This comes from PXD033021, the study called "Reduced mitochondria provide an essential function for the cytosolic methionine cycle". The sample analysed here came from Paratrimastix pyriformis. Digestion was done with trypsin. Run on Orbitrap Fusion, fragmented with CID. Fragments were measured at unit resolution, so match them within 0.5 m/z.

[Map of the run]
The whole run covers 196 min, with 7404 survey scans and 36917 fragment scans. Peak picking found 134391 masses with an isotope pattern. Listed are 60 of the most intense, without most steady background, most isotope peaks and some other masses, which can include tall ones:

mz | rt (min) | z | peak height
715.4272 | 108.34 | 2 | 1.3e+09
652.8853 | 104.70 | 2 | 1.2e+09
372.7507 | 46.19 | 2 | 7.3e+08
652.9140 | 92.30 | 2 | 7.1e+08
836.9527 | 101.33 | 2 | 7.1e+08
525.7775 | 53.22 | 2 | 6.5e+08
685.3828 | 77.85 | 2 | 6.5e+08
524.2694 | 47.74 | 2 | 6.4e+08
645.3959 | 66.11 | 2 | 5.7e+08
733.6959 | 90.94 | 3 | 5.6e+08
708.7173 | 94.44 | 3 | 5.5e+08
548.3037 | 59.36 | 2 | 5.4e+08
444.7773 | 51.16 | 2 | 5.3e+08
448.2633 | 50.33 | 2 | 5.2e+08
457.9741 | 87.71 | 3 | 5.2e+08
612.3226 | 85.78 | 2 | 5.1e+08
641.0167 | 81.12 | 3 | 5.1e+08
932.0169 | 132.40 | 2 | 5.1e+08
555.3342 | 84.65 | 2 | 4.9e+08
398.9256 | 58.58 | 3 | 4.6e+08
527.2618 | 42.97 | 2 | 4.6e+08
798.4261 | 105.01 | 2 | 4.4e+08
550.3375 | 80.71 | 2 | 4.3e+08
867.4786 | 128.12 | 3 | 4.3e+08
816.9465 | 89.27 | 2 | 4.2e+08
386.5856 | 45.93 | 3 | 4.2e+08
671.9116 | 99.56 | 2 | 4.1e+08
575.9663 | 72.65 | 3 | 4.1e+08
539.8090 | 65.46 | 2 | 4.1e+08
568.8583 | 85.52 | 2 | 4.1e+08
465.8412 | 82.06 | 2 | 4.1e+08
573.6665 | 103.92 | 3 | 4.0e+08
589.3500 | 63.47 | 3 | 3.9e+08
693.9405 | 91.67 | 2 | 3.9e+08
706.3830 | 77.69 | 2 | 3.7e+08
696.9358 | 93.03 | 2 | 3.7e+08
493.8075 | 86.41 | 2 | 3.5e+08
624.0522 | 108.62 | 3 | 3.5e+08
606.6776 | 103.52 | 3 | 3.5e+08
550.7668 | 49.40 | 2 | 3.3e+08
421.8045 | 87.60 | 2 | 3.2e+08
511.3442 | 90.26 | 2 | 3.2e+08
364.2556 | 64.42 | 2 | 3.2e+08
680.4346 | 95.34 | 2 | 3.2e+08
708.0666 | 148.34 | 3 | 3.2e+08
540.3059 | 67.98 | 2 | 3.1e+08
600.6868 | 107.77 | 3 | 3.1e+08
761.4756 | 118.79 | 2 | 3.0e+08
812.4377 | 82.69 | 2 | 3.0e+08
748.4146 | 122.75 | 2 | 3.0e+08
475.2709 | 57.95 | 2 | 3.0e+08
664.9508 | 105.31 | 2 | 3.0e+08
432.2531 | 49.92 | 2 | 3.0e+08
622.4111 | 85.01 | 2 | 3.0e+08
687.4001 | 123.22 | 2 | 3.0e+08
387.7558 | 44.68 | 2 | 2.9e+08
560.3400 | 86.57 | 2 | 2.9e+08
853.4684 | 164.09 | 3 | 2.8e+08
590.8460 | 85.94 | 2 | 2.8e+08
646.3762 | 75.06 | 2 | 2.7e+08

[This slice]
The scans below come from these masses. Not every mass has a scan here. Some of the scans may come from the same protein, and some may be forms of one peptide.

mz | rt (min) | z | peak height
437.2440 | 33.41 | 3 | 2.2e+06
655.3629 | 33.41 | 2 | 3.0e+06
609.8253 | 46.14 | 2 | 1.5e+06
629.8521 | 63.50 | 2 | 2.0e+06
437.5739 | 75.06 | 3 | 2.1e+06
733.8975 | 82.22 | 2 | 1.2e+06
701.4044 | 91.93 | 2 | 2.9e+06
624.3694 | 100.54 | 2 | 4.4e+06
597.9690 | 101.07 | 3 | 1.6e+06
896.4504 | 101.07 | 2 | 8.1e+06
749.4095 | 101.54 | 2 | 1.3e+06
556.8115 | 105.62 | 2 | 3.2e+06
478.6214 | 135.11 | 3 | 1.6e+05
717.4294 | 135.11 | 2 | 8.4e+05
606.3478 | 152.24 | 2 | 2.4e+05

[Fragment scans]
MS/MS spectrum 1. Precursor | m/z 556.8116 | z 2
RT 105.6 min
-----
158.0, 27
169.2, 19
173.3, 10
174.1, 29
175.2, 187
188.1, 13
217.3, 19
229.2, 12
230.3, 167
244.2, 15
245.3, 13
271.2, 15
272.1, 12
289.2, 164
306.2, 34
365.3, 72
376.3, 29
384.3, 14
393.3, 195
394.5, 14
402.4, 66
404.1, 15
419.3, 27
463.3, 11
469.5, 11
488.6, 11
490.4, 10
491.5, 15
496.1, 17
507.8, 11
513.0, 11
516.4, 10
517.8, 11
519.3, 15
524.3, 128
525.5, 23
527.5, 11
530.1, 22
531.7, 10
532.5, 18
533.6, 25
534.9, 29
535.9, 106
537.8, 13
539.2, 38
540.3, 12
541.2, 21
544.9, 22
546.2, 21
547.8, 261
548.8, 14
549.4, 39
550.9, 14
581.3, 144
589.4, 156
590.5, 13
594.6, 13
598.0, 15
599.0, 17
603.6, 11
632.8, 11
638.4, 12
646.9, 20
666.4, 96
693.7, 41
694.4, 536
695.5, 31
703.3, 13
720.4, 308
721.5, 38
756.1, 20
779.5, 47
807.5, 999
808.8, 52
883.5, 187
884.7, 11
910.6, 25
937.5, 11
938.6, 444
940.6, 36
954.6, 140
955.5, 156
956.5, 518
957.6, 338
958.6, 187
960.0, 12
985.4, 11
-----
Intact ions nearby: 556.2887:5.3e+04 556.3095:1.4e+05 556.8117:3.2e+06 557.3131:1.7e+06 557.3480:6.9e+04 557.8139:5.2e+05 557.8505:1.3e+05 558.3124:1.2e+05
Labelled peaks:
175.2 → y1
306.2 → y2
419.3 → y3
589.4 → y5
720.4 → y6
393.3 → b1
524.3 → b2
581.3 → b3
694.4 → b4
807.5 → b5
938.6 → b6
289.2 → y2-NH3
365.3 → a1
666.4 → a4
779.5 → a5
910.6 → a6
547.8 → precursor-H2O^2
525.5 → b2 isotope
590.5 → y5 isotope
695.5 → b4 isotope
721.5 → y6 isotope
Leading candidate: (tmt)-YMGLLMR
Estimated confidence: 0.99
Alternative assignments: none
From: Phosphotransferase (A0SNW7)

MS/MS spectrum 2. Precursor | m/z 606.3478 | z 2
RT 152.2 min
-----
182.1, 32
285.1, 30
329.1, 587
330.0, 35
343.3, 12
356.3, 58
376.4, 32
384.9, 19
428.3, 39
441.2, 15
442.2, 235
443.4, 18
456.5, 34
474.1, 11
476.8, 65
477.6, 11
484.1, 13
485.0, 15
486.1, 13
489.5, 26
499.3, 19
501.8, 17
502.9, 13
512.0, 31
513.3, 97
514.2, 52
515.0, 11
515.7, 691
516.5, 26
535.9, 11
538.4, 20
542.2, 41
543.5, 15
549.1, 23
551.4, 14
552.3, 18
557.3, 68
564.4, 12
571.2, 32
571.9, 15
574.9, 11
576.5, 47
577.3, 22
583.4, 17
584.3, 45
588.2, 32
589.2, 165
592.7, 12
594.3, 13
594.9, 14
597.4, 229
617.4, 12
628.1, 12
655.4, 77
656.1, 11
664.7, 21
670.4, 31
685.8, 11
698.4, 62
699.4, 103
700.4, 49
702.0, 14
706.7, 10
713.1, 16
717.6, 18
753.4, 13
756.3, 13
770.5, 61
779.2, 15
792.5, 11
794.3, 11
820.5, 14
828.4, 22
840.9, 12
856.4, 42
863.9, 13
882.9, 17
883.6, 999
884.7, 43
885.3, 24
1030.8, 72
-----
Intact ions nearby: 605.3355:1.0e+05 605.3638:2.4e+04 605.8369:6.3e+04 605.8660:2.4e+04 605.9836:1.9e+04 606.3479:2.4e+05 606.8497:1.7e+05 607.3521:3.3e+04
Labelled peaks:
182.1 → y1
329.1 → y2
442.2 → y3
456.5 → b2
584.3 → b3
770.5 → b5
883.6 → b6
1030.8 → b7
428.3 → a2
597.4 → precursor-H2O^2
443.4 → y3 isotope
884.7 → b6 isotope
Leading candidate: (tmt)-LLQEGIFY
Estimated confidence: 0.99
Alternative assignments: none
From: S-adenosyl-L-methionine-dependent methyltransferases superfamily protein (PAPYR_4433, A0ABQ8UN05)

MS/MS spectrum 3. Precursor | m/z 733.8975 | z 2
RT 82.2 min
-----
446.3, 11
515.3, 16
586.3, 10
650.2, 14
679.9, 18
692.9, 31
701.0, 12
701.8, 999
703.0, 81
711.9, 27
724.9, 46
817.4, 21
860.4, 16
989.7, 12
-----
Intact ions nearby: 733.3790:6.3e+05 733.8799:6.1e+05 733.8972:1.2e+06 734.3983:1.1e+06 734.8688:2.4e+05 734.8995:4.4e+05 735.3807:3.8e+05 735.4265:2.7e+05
Labelled peaks:
817.4 → y7
860.4 → b6
724.9 → precursor-H2O^2
Leading candidate: (tmt)-TM(ox)ATPLPSTFR
Estimated confidence: 0.90
Alternative assignments: none
From: S-adenosyl-L-methionine-dependent methyltransferases superfamily protein (PAPYR_4433, A0ABQ8UN05)

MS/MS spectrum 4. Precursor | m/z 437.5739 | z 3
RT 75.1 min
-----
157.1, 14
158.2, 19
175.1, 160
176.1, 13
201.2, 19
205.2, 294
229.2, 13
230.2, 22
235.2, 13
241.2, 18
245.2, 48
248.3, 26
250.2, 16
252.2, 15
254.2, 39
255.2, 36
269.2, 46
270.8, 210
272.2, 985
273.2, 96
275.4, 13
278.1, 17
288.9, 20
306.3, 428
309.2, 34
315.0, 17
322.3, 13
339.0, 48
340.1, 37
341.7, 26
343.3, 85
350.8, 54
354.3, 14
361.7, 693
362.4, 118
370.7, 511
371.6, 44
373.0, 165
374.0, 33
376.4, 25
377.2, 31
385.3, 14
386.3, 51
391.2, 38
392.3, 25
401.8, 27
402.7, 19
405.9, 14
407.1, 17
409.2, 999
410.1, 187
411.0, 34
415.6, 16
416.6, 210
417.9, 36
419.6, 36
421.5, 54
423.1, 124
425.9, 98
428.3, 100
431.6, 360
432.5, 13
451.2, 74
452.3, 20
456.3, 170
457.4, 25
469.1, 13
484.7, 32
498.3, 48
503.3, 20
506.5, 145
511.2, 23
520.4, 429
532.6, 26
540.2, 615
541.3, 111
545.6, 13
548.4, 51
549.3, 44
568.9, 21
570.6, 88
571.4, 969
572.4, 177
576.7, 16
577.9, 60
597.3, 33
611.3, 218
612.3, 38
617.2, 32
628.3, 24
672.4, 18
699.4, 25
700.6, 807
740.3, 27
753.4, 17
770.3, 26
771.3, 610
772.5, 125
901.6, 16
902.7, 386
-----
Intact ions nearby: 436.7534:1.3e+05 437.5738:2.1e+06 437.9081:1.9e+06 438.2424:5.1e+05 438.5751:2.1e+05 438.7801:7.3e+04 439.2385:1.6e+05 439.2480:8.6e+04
Labelled peaks:
175.1 → y1
272.2 → y2
409.2 → y3
205.2 → y3^2
540.2 → y4
270.8 → y4^2
611.3 → y5
306.3 → y5^2
740.3 → y6
370.7 → y6^2
484.7 → y8^2
343.3 → b1
456.3 → b2
571.4 → b3
350.8 → b4^2
771.3 → b5
386.3 → b5^2
520.4 → b7^2
568.9 → b8^2
391.2 → y3-H2O
428.3 → a2 or y7^2
431.6 → precursor-H2O^3
410.1 → y3 isotope
457.4 → b2 isotope
541.3 → y4 isotope
572.4 → b3 isotope
612.3 → y5 isotope
772.5 → b5 isotope
Leading candidate: (tmt)-LLDEAMHPR
Estimated confidence: 0.99
Alternative assignments: none
From: Glutaminase A (PAPYR_4130, A0ABQ8UPV1)

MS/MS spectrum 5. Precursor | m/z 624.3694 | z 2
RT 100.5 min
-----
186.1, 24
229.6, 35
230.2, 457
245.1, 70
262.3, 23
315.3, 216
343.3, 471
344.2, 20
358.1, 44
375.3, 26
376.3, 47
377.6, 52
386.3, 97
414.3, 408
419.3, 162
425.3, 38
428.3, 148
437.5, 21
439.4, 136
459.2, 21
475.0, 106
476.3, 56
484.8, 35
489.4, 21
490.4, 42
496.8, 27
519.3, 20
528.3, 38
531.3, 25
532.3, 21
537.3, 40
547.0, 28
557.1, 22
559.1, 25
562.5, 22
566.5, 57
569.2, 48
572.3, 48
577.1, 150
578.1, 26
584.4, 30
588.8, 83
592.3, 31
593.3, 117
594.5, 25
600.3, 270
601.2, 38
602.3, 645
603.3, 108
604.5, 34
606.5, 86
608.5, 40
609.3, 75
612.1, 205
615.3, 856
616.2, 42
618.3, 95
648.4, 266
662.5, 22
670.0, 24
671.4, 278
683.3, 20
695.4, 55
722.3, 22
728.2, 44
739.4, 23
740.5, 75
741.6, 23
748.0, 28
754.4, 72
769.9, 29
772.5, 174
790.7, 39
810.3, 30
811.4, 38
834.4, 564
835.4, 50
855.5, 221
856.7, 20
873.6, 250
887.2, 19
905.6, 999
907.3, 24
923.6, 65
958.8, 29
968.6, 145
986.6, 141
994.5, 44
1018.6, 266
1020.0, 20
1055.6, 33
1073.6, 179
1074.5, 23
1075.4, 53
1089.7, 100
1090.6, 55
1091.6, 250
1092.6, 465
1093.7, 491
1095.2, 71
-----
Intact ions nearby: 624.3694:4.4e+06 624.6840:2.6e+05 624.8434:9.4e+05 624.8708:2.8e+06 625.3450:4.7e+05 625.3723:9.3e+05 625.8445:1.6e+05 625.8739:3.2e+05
Labelled peaks:
262.3 → y2
375.3 → y3
476.3 → y4
648.4 → y6
834.4 → y7
905.6 → y8
343.3 → b1
414.3 → b2
600.3 → b3
671.4 → b4
772.5 → b5
873.6 → b6
986.6 → b7
1073.6 → b8
245.1 → y2-NH3
754.4 → b5-H2O
855.5 → b6-H2O
968.6 → b7-H2O
1055.6 → b8-H2O
315.3 → a1
386.3 → a2
572.3 → a3
615.3 → precursor-H2O^2
601.2 → b3 isotope
835.4 → y7 isotope
1074.5 → b8 isotope
Leading candidate: (tmt)-LAWATTISR
Estimated confidence: 0.99
Alternative assignments: none
From: S-adenosyl-L-methionine-dependent methyltransferases superfamily protein (PAPYR_4433, A0ABQ8UN05)

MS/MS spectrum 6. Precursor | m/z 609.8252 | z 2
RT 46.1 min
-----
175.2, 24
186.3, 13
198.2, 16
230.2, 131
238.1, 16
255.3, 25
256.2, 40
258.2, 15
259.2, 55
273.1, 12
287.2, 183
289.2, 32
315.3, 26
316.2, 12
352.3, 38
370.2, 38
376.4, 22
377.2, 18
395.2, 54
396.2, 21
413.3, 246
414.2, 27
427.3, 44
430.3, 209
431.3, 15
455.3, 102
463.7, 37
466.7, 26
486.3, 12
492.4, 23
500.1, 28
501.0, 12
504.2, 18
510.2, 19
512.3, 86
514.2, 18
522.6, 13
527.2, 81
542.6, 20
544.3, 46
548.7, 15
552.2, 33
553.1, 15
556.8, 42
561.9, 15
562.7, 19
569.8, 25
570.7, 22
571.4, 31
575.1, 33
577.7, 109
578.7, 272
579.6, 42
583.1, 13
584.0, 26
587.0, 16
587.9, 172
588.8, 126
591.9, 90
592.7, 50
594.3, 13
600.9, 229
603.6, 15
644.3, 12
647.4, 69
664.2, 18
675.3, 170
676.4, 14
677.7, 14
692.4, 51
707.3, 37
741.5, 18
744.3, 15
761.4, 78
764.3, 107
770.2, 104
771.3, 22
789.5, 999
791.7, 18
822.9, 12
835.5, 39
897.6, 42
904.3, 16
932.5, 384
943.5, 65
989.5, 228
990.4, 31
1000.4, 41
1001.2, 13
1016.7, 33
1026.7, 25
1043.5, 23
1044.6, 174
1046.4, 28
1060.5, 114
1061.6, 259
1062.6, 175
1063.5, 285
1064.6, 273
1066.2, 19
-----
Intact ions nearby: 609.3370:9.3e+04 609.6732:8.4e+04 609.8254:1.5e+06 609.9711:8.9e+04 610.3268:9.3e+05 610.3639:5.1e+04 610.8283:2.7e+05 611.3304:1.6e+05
Labelled peaks:
175.2 → y1
430.3 → y4
544.3 → y5
707.3 → y6
764.3 → y7
835.5 → y8
932.5 → y9
287.2 → b1
455.3 → b3
512.3 → b4
675.3 → b5
789.5 → b6
943.5 → b8
1044.6 → b9
315.3 → y3-H2O
413.3 → y4-NH3
527.2 → y5-NH3
427.3 → a3
647.4 → a5
761.4 → a6
600.9 → precursor-H2O^2
414.2 → y4-NH3 isotope
431.3 → y4 isotope
676.4 → b5 isotope
Leading candidate: (tmt)-GPAGYNPGTR
Estimated confidence: 0.99
Alternative assignments: none
From: Microtubule-associated protein RP/EB family member 1C (PAPYR_1325, A0ABQ8USN1)

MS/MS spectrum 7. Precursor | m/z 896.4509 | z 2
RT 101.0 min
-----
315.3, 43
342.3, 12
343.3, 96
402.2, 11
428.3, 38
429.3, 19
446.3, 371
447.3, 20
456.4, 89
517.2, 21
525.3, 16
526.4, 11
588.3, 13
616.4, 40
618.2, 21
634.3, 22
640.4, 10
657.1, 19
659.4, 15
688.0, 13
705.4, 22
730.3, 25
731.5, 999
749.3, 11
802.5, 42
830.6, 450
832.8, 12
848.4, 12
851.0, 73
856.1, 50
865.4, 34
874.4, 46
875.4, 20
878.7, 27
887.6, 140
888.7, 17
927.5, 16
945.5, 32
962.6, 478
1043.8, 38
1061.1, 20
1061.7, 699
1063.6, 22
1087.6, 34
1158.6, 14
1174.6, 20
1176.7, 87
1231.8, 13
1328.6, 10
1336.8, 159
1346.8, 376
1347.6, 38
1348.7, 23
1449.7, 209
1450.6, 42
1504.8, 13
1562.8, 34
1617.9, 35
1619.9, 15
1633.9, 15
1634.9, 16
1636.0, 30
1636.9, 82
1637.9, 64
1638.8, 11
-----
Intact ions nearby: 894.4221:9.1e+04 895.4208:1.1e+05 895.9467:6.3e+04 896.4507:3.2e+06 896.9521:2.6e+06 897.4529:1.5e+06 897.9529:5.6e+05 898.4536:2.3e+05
Labelled peaks:
446.3 → y4
618.2 → y6
705.4 → y7
865.4 → y8
962.6 → y9
1061.7 → y10
1176.7 → y11
1336.8 → y12
1449.7 → y13
343.3 → b1
456.4 → b2
616.4 → b3
731.5 → b4
830.6 → b5
1087.6 → b7
1174.6 → b8
1346.8 → b10
1504.8 → b12
1617.9 → b13
945.5 → y9-NH3
315.3 → a1
802.5 → a5
887.6 → precursor-H2O^2
447.3 → y4 isotope
1347.6 → b10 isotope
1450.6 → y13 isotope
Leading candidate: (tmt)-ILC(cam)DVPC(cam)SGDGTLR
Estimated confidence: 0.99
Alternative assignments: none
From: S-adenosyl-L-methionine-dependent methyltransferases superfamily protein (PAPYR_4433, A0ABQ8UN05)

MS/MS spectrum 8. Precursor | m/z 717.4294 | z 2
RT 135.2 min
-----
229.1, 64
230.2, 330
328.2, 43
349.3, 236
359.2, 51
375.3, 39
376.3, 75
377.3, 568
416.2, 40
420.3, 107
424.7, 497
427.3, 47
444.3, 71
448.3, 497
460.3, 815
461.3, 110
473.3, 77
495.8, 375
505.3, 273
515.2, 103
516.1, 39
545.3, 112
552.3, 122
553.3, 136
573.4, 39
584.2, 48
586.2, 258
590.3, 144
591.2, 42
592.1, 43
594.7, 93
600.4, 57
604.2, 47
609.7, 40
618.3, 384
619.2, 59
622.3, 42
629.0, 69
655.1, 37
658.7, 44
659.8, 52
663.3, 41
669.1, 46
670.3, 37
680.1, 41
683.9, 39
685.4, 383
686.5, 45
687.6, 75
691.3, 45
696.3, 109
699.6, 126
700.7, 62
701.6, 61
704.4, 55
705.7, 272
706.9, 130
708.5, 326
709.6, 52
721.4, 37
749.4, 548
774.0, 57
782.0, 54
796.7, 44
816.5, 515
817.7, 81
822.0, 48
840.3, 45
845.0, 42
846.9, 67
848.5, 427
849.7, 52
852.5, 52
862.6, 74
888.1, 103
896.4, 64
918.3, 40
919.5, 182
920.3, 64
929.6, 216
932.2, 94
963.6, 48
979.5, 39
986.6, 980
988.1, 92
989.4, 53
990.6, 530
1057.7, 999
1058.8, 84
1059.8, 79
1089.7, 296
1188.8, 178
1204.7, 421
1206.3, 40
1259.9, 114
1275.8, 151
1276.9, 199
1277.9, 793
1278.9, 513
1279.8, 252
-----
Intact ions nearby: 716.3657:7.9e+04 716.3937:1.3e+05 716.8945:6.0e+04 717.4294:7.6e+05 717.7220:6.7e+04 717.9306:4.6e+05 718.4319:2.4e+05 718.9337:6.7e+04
Labelled peaks:
444.3 → y4
515.2 → y5
685.4 → y7
816.5 → y8
929.6 → y9
986.6 → y10
1057.7 → y11
377.3 → b1
448.3 → b2
505.3 → b3
618.3 → b4
749.4 → b5
848.5 → b6
919.5 → b7
990.6 → b8
1089.7 → b9
1188.8 → b10
1259.9 → b11
229.1 → y2-NH3
328.2 → y3-NH3
427.3 → y4-NH3
600.4 → b4-H2O
349.3 → a1
420.3 → a2
721.4 → a5
708.5 → precursor-H2O^2
516.1 → y5 isotope
619.2 → b4 isotope
686.5 → y7 isotope
849.7 → b6 isotope
920.3 → b7 isotope
1058.8 → y11 isotope
Leading candidate: (tmt)-FAGLMVAAVVAR
Estimated confidence: 0.99
Alternative assignments: none
From: Phosphotransferase (A0SNW7)

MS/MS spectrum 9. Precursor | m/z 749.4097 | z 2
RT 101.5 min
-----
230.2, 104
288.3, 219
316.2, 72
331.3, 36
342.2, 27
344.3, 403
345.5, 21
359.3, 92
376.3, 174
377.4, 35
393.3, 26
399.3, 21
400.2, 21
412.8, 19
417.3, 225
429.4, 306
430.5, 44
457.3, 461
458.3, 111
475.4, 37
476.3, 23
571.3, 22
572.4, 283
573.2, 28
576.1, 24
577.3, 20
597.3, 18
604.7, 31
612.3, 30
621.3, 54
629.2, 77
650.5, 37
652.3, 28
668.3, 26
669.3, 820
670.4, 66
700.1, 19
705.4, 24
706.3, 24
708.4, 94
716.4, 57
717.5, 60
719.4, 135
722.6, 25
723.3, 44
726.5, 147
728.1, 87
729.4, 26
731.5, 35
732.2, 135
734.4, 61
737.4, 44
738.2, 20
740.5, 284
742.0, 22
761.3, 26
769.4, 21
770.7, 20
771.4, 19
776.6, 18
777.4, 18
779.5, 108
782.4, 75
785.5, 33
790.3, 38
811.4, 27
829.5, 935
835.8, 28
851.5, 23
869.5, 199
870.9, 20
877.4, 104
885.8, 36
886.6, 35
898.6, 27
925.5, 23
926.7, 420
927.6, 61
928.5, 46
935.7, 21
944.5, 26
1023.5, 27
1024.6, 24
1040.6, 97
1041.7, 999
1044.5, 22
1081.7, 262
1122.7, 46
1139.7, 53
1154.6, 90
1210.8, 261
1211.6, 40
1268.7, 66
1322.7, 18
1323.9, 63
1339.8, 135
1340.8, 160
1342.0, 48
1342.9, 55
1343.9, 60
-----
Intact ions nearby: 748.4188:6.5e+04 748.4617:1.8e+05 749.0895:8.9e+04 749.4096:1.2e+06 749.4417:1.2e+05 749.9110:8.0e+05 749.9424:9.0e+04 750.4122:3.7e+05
Labelled peaks:
288.3 → y2
417.3 → y3
716.4 → y6
829.5 → y7
944.5 → y8
1041.7 → y9
1154.6 → y10
344.3 → b1
457.3 → b2
669.3 → b4
782.4 → b5
869.5 → b6
1081.7 → b8
1210.8 → b9
1323.9 → b10
399.3 → y3-H2O
612.3 → y5-NH3
1023.5 → y9-H2O
851.5 → b6-H2O
316.2 → a1
429.4 → a2
740.5 → precursor-H2O^2
458.3 → b2 isotope
670.4 → b4 isotope
1211.6 → b9 isotope
Leading candidate: (tmt)-NIPDLSPDEIR
Estimated confidence: 0.99
Alternative assignments: none
From: Calpain-type cysteine protease ADL1 (PAPYR_1126, A0ABQ8V085)

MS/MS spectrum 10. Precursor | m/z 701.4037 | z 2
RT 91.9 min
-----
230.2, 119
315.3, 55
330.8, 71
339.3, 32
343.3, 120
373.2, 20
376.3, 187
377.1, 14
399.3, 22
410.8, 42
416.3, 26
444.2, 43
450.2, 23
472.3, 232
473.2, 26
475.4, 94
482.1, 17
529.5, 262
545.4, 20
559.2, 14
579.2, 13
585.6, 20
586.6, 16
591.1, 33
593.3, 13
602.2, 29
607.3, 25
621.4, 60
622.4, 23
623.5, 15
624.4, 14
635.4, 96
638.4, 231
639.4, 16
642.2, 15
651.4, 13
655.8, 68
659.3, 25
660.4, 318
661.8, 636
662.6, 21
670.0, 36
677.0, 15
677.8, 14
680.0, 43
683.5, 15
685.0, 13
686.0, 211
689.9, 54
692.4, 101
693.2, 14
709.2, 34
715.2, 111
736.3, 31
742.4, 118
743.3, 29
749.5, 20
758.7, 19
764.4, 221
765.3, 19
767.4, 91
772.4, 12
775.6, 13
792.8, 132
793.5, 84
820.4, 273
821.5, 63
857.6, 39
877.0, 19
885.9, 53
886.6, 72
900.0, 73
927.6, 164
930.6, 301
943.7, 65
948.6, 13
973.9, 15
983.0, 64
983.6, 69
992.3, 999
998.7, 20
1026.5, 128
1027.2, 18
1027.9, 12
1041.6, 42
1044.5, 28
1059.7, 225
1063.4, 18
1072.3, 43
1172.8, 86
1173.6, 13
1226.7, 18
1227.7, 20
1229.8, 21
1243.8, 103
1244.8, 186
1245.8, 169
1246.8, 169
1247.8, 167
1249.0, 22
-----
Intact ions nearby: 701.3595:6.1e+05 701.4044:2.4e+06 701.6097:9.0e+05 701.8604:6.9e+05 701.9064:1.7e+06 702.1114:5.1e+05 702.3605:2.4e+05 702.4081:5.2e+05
Labelled peaks:
376.3 → y1
475.4 → y2
638.4 → y3
767.4 → y4
930.6 → y5
1059.7 → y6
343.3 → b1
472.3 → b2
635.4 → b3
764.4 → b4
927.6 → b5
1026.5 → b6
621.4 → y3-NH3
749.5 → y4-H2O
1041.6 → y6-H2O
315.3 → a1
444.2 → a2
607.3 → a3
692.4 → precursor-H2O^2
473.2 → b2 isotope
622.4 → y3-NH3 isotope
639.4 → y3 isotope
765.3 → b4 isotope
Leading candidate: (tmt)-LEYEYVK(tmt)
Estimated confidence: 0.99
Alternative assignments: none
From: Microtubule-associated protein RP/EB family member 1C (PAPYR_1325, A0ABQ8USN1)

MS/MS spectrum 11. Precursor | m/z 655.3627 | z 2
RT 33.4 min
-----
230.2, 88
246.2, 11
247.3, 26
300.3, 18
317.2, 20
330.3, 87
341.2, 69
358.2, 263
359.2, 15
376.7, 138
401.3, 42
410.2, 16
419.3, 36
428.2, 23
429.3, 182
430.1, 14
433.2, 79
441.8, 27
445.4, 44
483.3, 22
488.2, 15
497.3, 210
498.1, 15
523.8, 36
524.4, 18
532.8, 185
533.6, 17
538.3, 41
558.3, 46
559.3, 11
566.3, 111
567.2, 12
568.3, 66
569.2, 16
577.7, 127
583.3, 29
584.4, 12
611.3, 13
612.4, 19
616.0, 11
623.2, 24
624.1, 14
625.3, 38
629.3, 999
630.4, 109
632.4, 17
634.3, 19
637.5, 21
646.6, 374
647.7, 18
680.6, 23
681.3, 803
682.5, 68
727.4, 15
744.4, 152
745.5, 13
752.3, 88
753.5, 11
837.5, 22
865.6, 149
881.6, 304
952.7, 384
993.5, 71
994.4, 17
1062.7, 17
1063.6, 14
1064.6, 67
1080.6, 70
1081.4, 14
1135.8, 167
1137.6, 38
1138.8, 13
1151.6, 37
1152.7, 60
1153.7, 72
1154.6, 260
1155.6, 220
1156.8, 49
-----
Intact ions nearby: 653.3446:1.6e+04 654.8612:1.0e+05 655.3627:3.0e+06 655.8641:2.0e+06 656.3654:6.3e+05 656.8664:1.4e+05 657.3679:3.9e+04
Labelled peaks:
246.2 → y2
317.2 → y3
445.4 → y4
558.3 → y5
629.3 → y6
744.4 → y7
881.6 → y8
952.7 → y9
358.2 → b1
429.3 → b2
566.3 → b3
681.3 → b4
752.3 → b5
376.7 → b5^2
865.6 → b6
993.5 → b7
497.3 → b7^2
1064.6 → b8
532.8 → b8^2
1135.8 → b9
568.3 → b9^2
428.2 → y4-NH3
330.3 → a1
401.3 → a2
538.3 → a3
837.5 → a6
646.6 → precursor-H2O^2
359.2 → b1 isotope
430.1 → b2 isotope
559.3 → y5 isotope
567.2 → b3 isotope
630.4 → y6 isotope
682.5 → b4 isotope
745.5 → y7 isotope
753.5 → b5 isotope
994.4 → b7 isotope
Leading candidate: (tmt)-QAHDAIQAAR
Estimated confidence: 0.99
Alternative assignments: none
From: S-adenosyl-L-methionine-dependent methyltransferases superfamily protein (PAPYR_4433, A0ABQ8UN05)

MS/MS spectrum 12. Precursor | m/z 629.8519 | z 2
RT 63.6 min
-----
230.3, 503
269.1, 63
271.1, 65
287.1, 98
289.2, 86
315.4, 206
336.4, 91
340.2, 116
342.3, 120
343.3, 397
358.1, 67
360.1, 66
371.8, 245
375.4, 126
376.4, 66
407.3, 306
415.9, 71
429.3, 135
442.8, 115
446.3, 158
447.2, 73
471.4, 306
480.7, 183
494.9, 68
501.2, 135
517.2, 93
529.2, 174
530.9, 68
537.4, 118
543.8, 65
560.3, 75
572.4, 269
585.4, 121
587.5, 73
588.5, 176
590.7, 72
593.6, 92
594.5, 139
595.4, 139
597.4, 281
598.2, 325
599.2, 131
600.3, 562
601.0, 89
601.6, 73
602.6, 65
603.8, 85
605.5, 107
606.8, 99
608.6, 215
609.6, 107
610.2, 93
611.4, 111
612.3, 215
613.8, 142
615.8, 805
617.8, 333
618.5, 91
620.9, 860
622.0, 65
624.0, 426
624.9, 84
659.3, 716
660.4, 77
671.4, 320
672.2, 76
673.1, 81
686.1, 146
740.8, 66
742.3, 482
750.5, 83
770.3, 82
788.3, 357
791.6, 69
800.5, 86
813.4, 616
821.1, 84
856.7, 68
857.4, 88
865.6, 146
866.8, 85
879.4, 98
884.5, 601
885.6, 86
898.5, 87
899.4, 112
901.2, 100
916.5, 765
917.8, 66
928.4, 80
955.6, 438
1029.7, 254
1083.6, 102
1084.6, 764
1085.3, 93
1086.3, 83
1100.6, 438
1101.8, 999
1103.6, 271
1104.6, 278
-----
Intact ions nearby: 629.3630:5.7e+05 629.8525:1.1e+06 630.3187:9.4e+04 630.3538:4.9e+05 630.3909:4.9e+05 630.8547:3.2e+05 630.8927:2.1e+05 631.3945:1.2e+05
Labelled peaks:
446.3 → y4
517.2 → y5
659.3 → y7
788.3 → y8
916.5 → y9
343.3 → b1
471.4 → b2
600.3 → b3
671.4 → b4
742.3 → b5
813.4 → b6
884.5 → b7
955.6 → b8
1084.6 → b9
287.1 → y2-NH3
358.1 → y3-NH3
770.3 → y8-H2O
899.4 → y9-NH3
572.4 → a3
620.9 → precursor-H2O^2
660.4 → y7 isotope
885.6 → b7 isotope
Leading candidate: (tmt)-LQEAAAAAER
Estimated confidence: 0.99
Alternative assignments: none
From: Calpain-type cysteine protease ADL1 (PAPYR_1126, A0ABQ8V085)

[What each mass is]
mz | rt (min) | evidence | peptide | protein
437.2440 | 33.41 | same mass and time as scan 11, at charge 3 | (tmt)-QAHDAIQAAR | S-adenosyl-L-methionine-dependent methyltransferases superfamily protein (A0ABQ8UN05)
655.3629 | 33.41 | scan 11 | (tmt)-QAHDAIQAAR | S-adenosyl-L-methionine-dependent methyltransferases superfamily protein (A0ABQ8UN05)
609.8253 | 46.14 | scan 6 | (tmt)-GPAGYNPGTR | Microtubule-associated protein RP/EB family member 1C (A0ABQ8USN1)
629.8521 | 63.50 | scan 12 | (tmt)-LQEAAAAAER | Calpain-type cysteine protease ADL1 (A0ABQ8V085)
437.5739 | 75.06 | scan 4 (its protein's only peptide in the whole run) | (tmt)-LLDEAMHPR | Glutaminase A (A0ABQ8UPV1) (rests on one peptide)
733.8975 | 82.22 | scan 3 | (tmt)-TM(ox)ATPLPSTFR | S-adenosyl-L-methionine-dependent methyltransferases superfamily protein (A0ABQ8UN05)
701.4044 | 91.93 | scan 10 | (tmt)-LEYEYVK(tmt) | Microtubule-associated protein RP/EB family member 1C (A0ABQ8USN1)
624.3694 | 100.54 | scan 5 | (tmt)-LAWATTISR | S-adenosyl-L-methionine-dependent methyltransferases superfamily protein (A0ABQ8UN05)
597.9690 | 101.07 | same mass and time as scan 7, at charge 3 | (tmt)-ILC(cam)DVPC(cam)SGDGTLR | S-adenosyl-L-methionine-dependent methyltransferases superfamily protein (A0ABQ8UN05)
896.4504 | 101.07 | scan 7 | (tmt)-ILC(cam)DVPC(cam)SGDGTLR | S-adenosyl-L-methionine-dependent methyltransferases superfamily protein (A0ABQ8UN05)
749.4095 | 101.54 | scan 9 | (tmt)-NIPDLSPDEIR | Calpain-type cysteine protease ADL1 (A0ABQ8V085)
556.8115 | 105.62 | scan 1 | (tmt)-YMGLLMR | Phosphotransferase (A0SNW7)
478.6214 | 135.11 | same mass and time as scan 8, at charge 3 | (tmt)-FAGLMVAAVVAR | Phosphotransferase (A0SNW7)
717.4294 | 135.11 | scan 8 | (tmt)-FAGLMVAAVVAR | Phosphotransferase (A0SNW7)
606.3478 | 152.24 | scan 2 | (tmt)-LLQEGIFY | S-adenosyl-L-methionine-dependent methyltransferases superfamily protein (A0ABQ8UN05)

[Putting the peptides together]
- Scans 1 and 8: 2 peptides of Phosphotransferase (A0SNW7). These scans cover residues 278-284 and 372-383 of its 456 residues.
- Scans 2, 3, 5, 7 and 11: 5 peptides of S-adenosyl-L-methionine-dependent methyltransferases superfamily protein (PAPYR_4433, A0ABQ8UN05). These scans cover residues 78-88, 133-141, 273-286, 564-573 and 754-761 of its 889 residues.
- Scans 6 and 10: 2 peptides of Microtubule-associated protein RP/EB family member 1C (PAPYR_1325, A0ABQ8USN1). These scans cover residues 68-74 and 136-145 of its 365 residues.
- Scans 9 and 12: 2 peptides of Calpain-type cysteine protease ADL1 (PAPYR_1126, A0ABQ8V085). These scans cover residues 988-998 and 1029-1038 of its 2123 residues.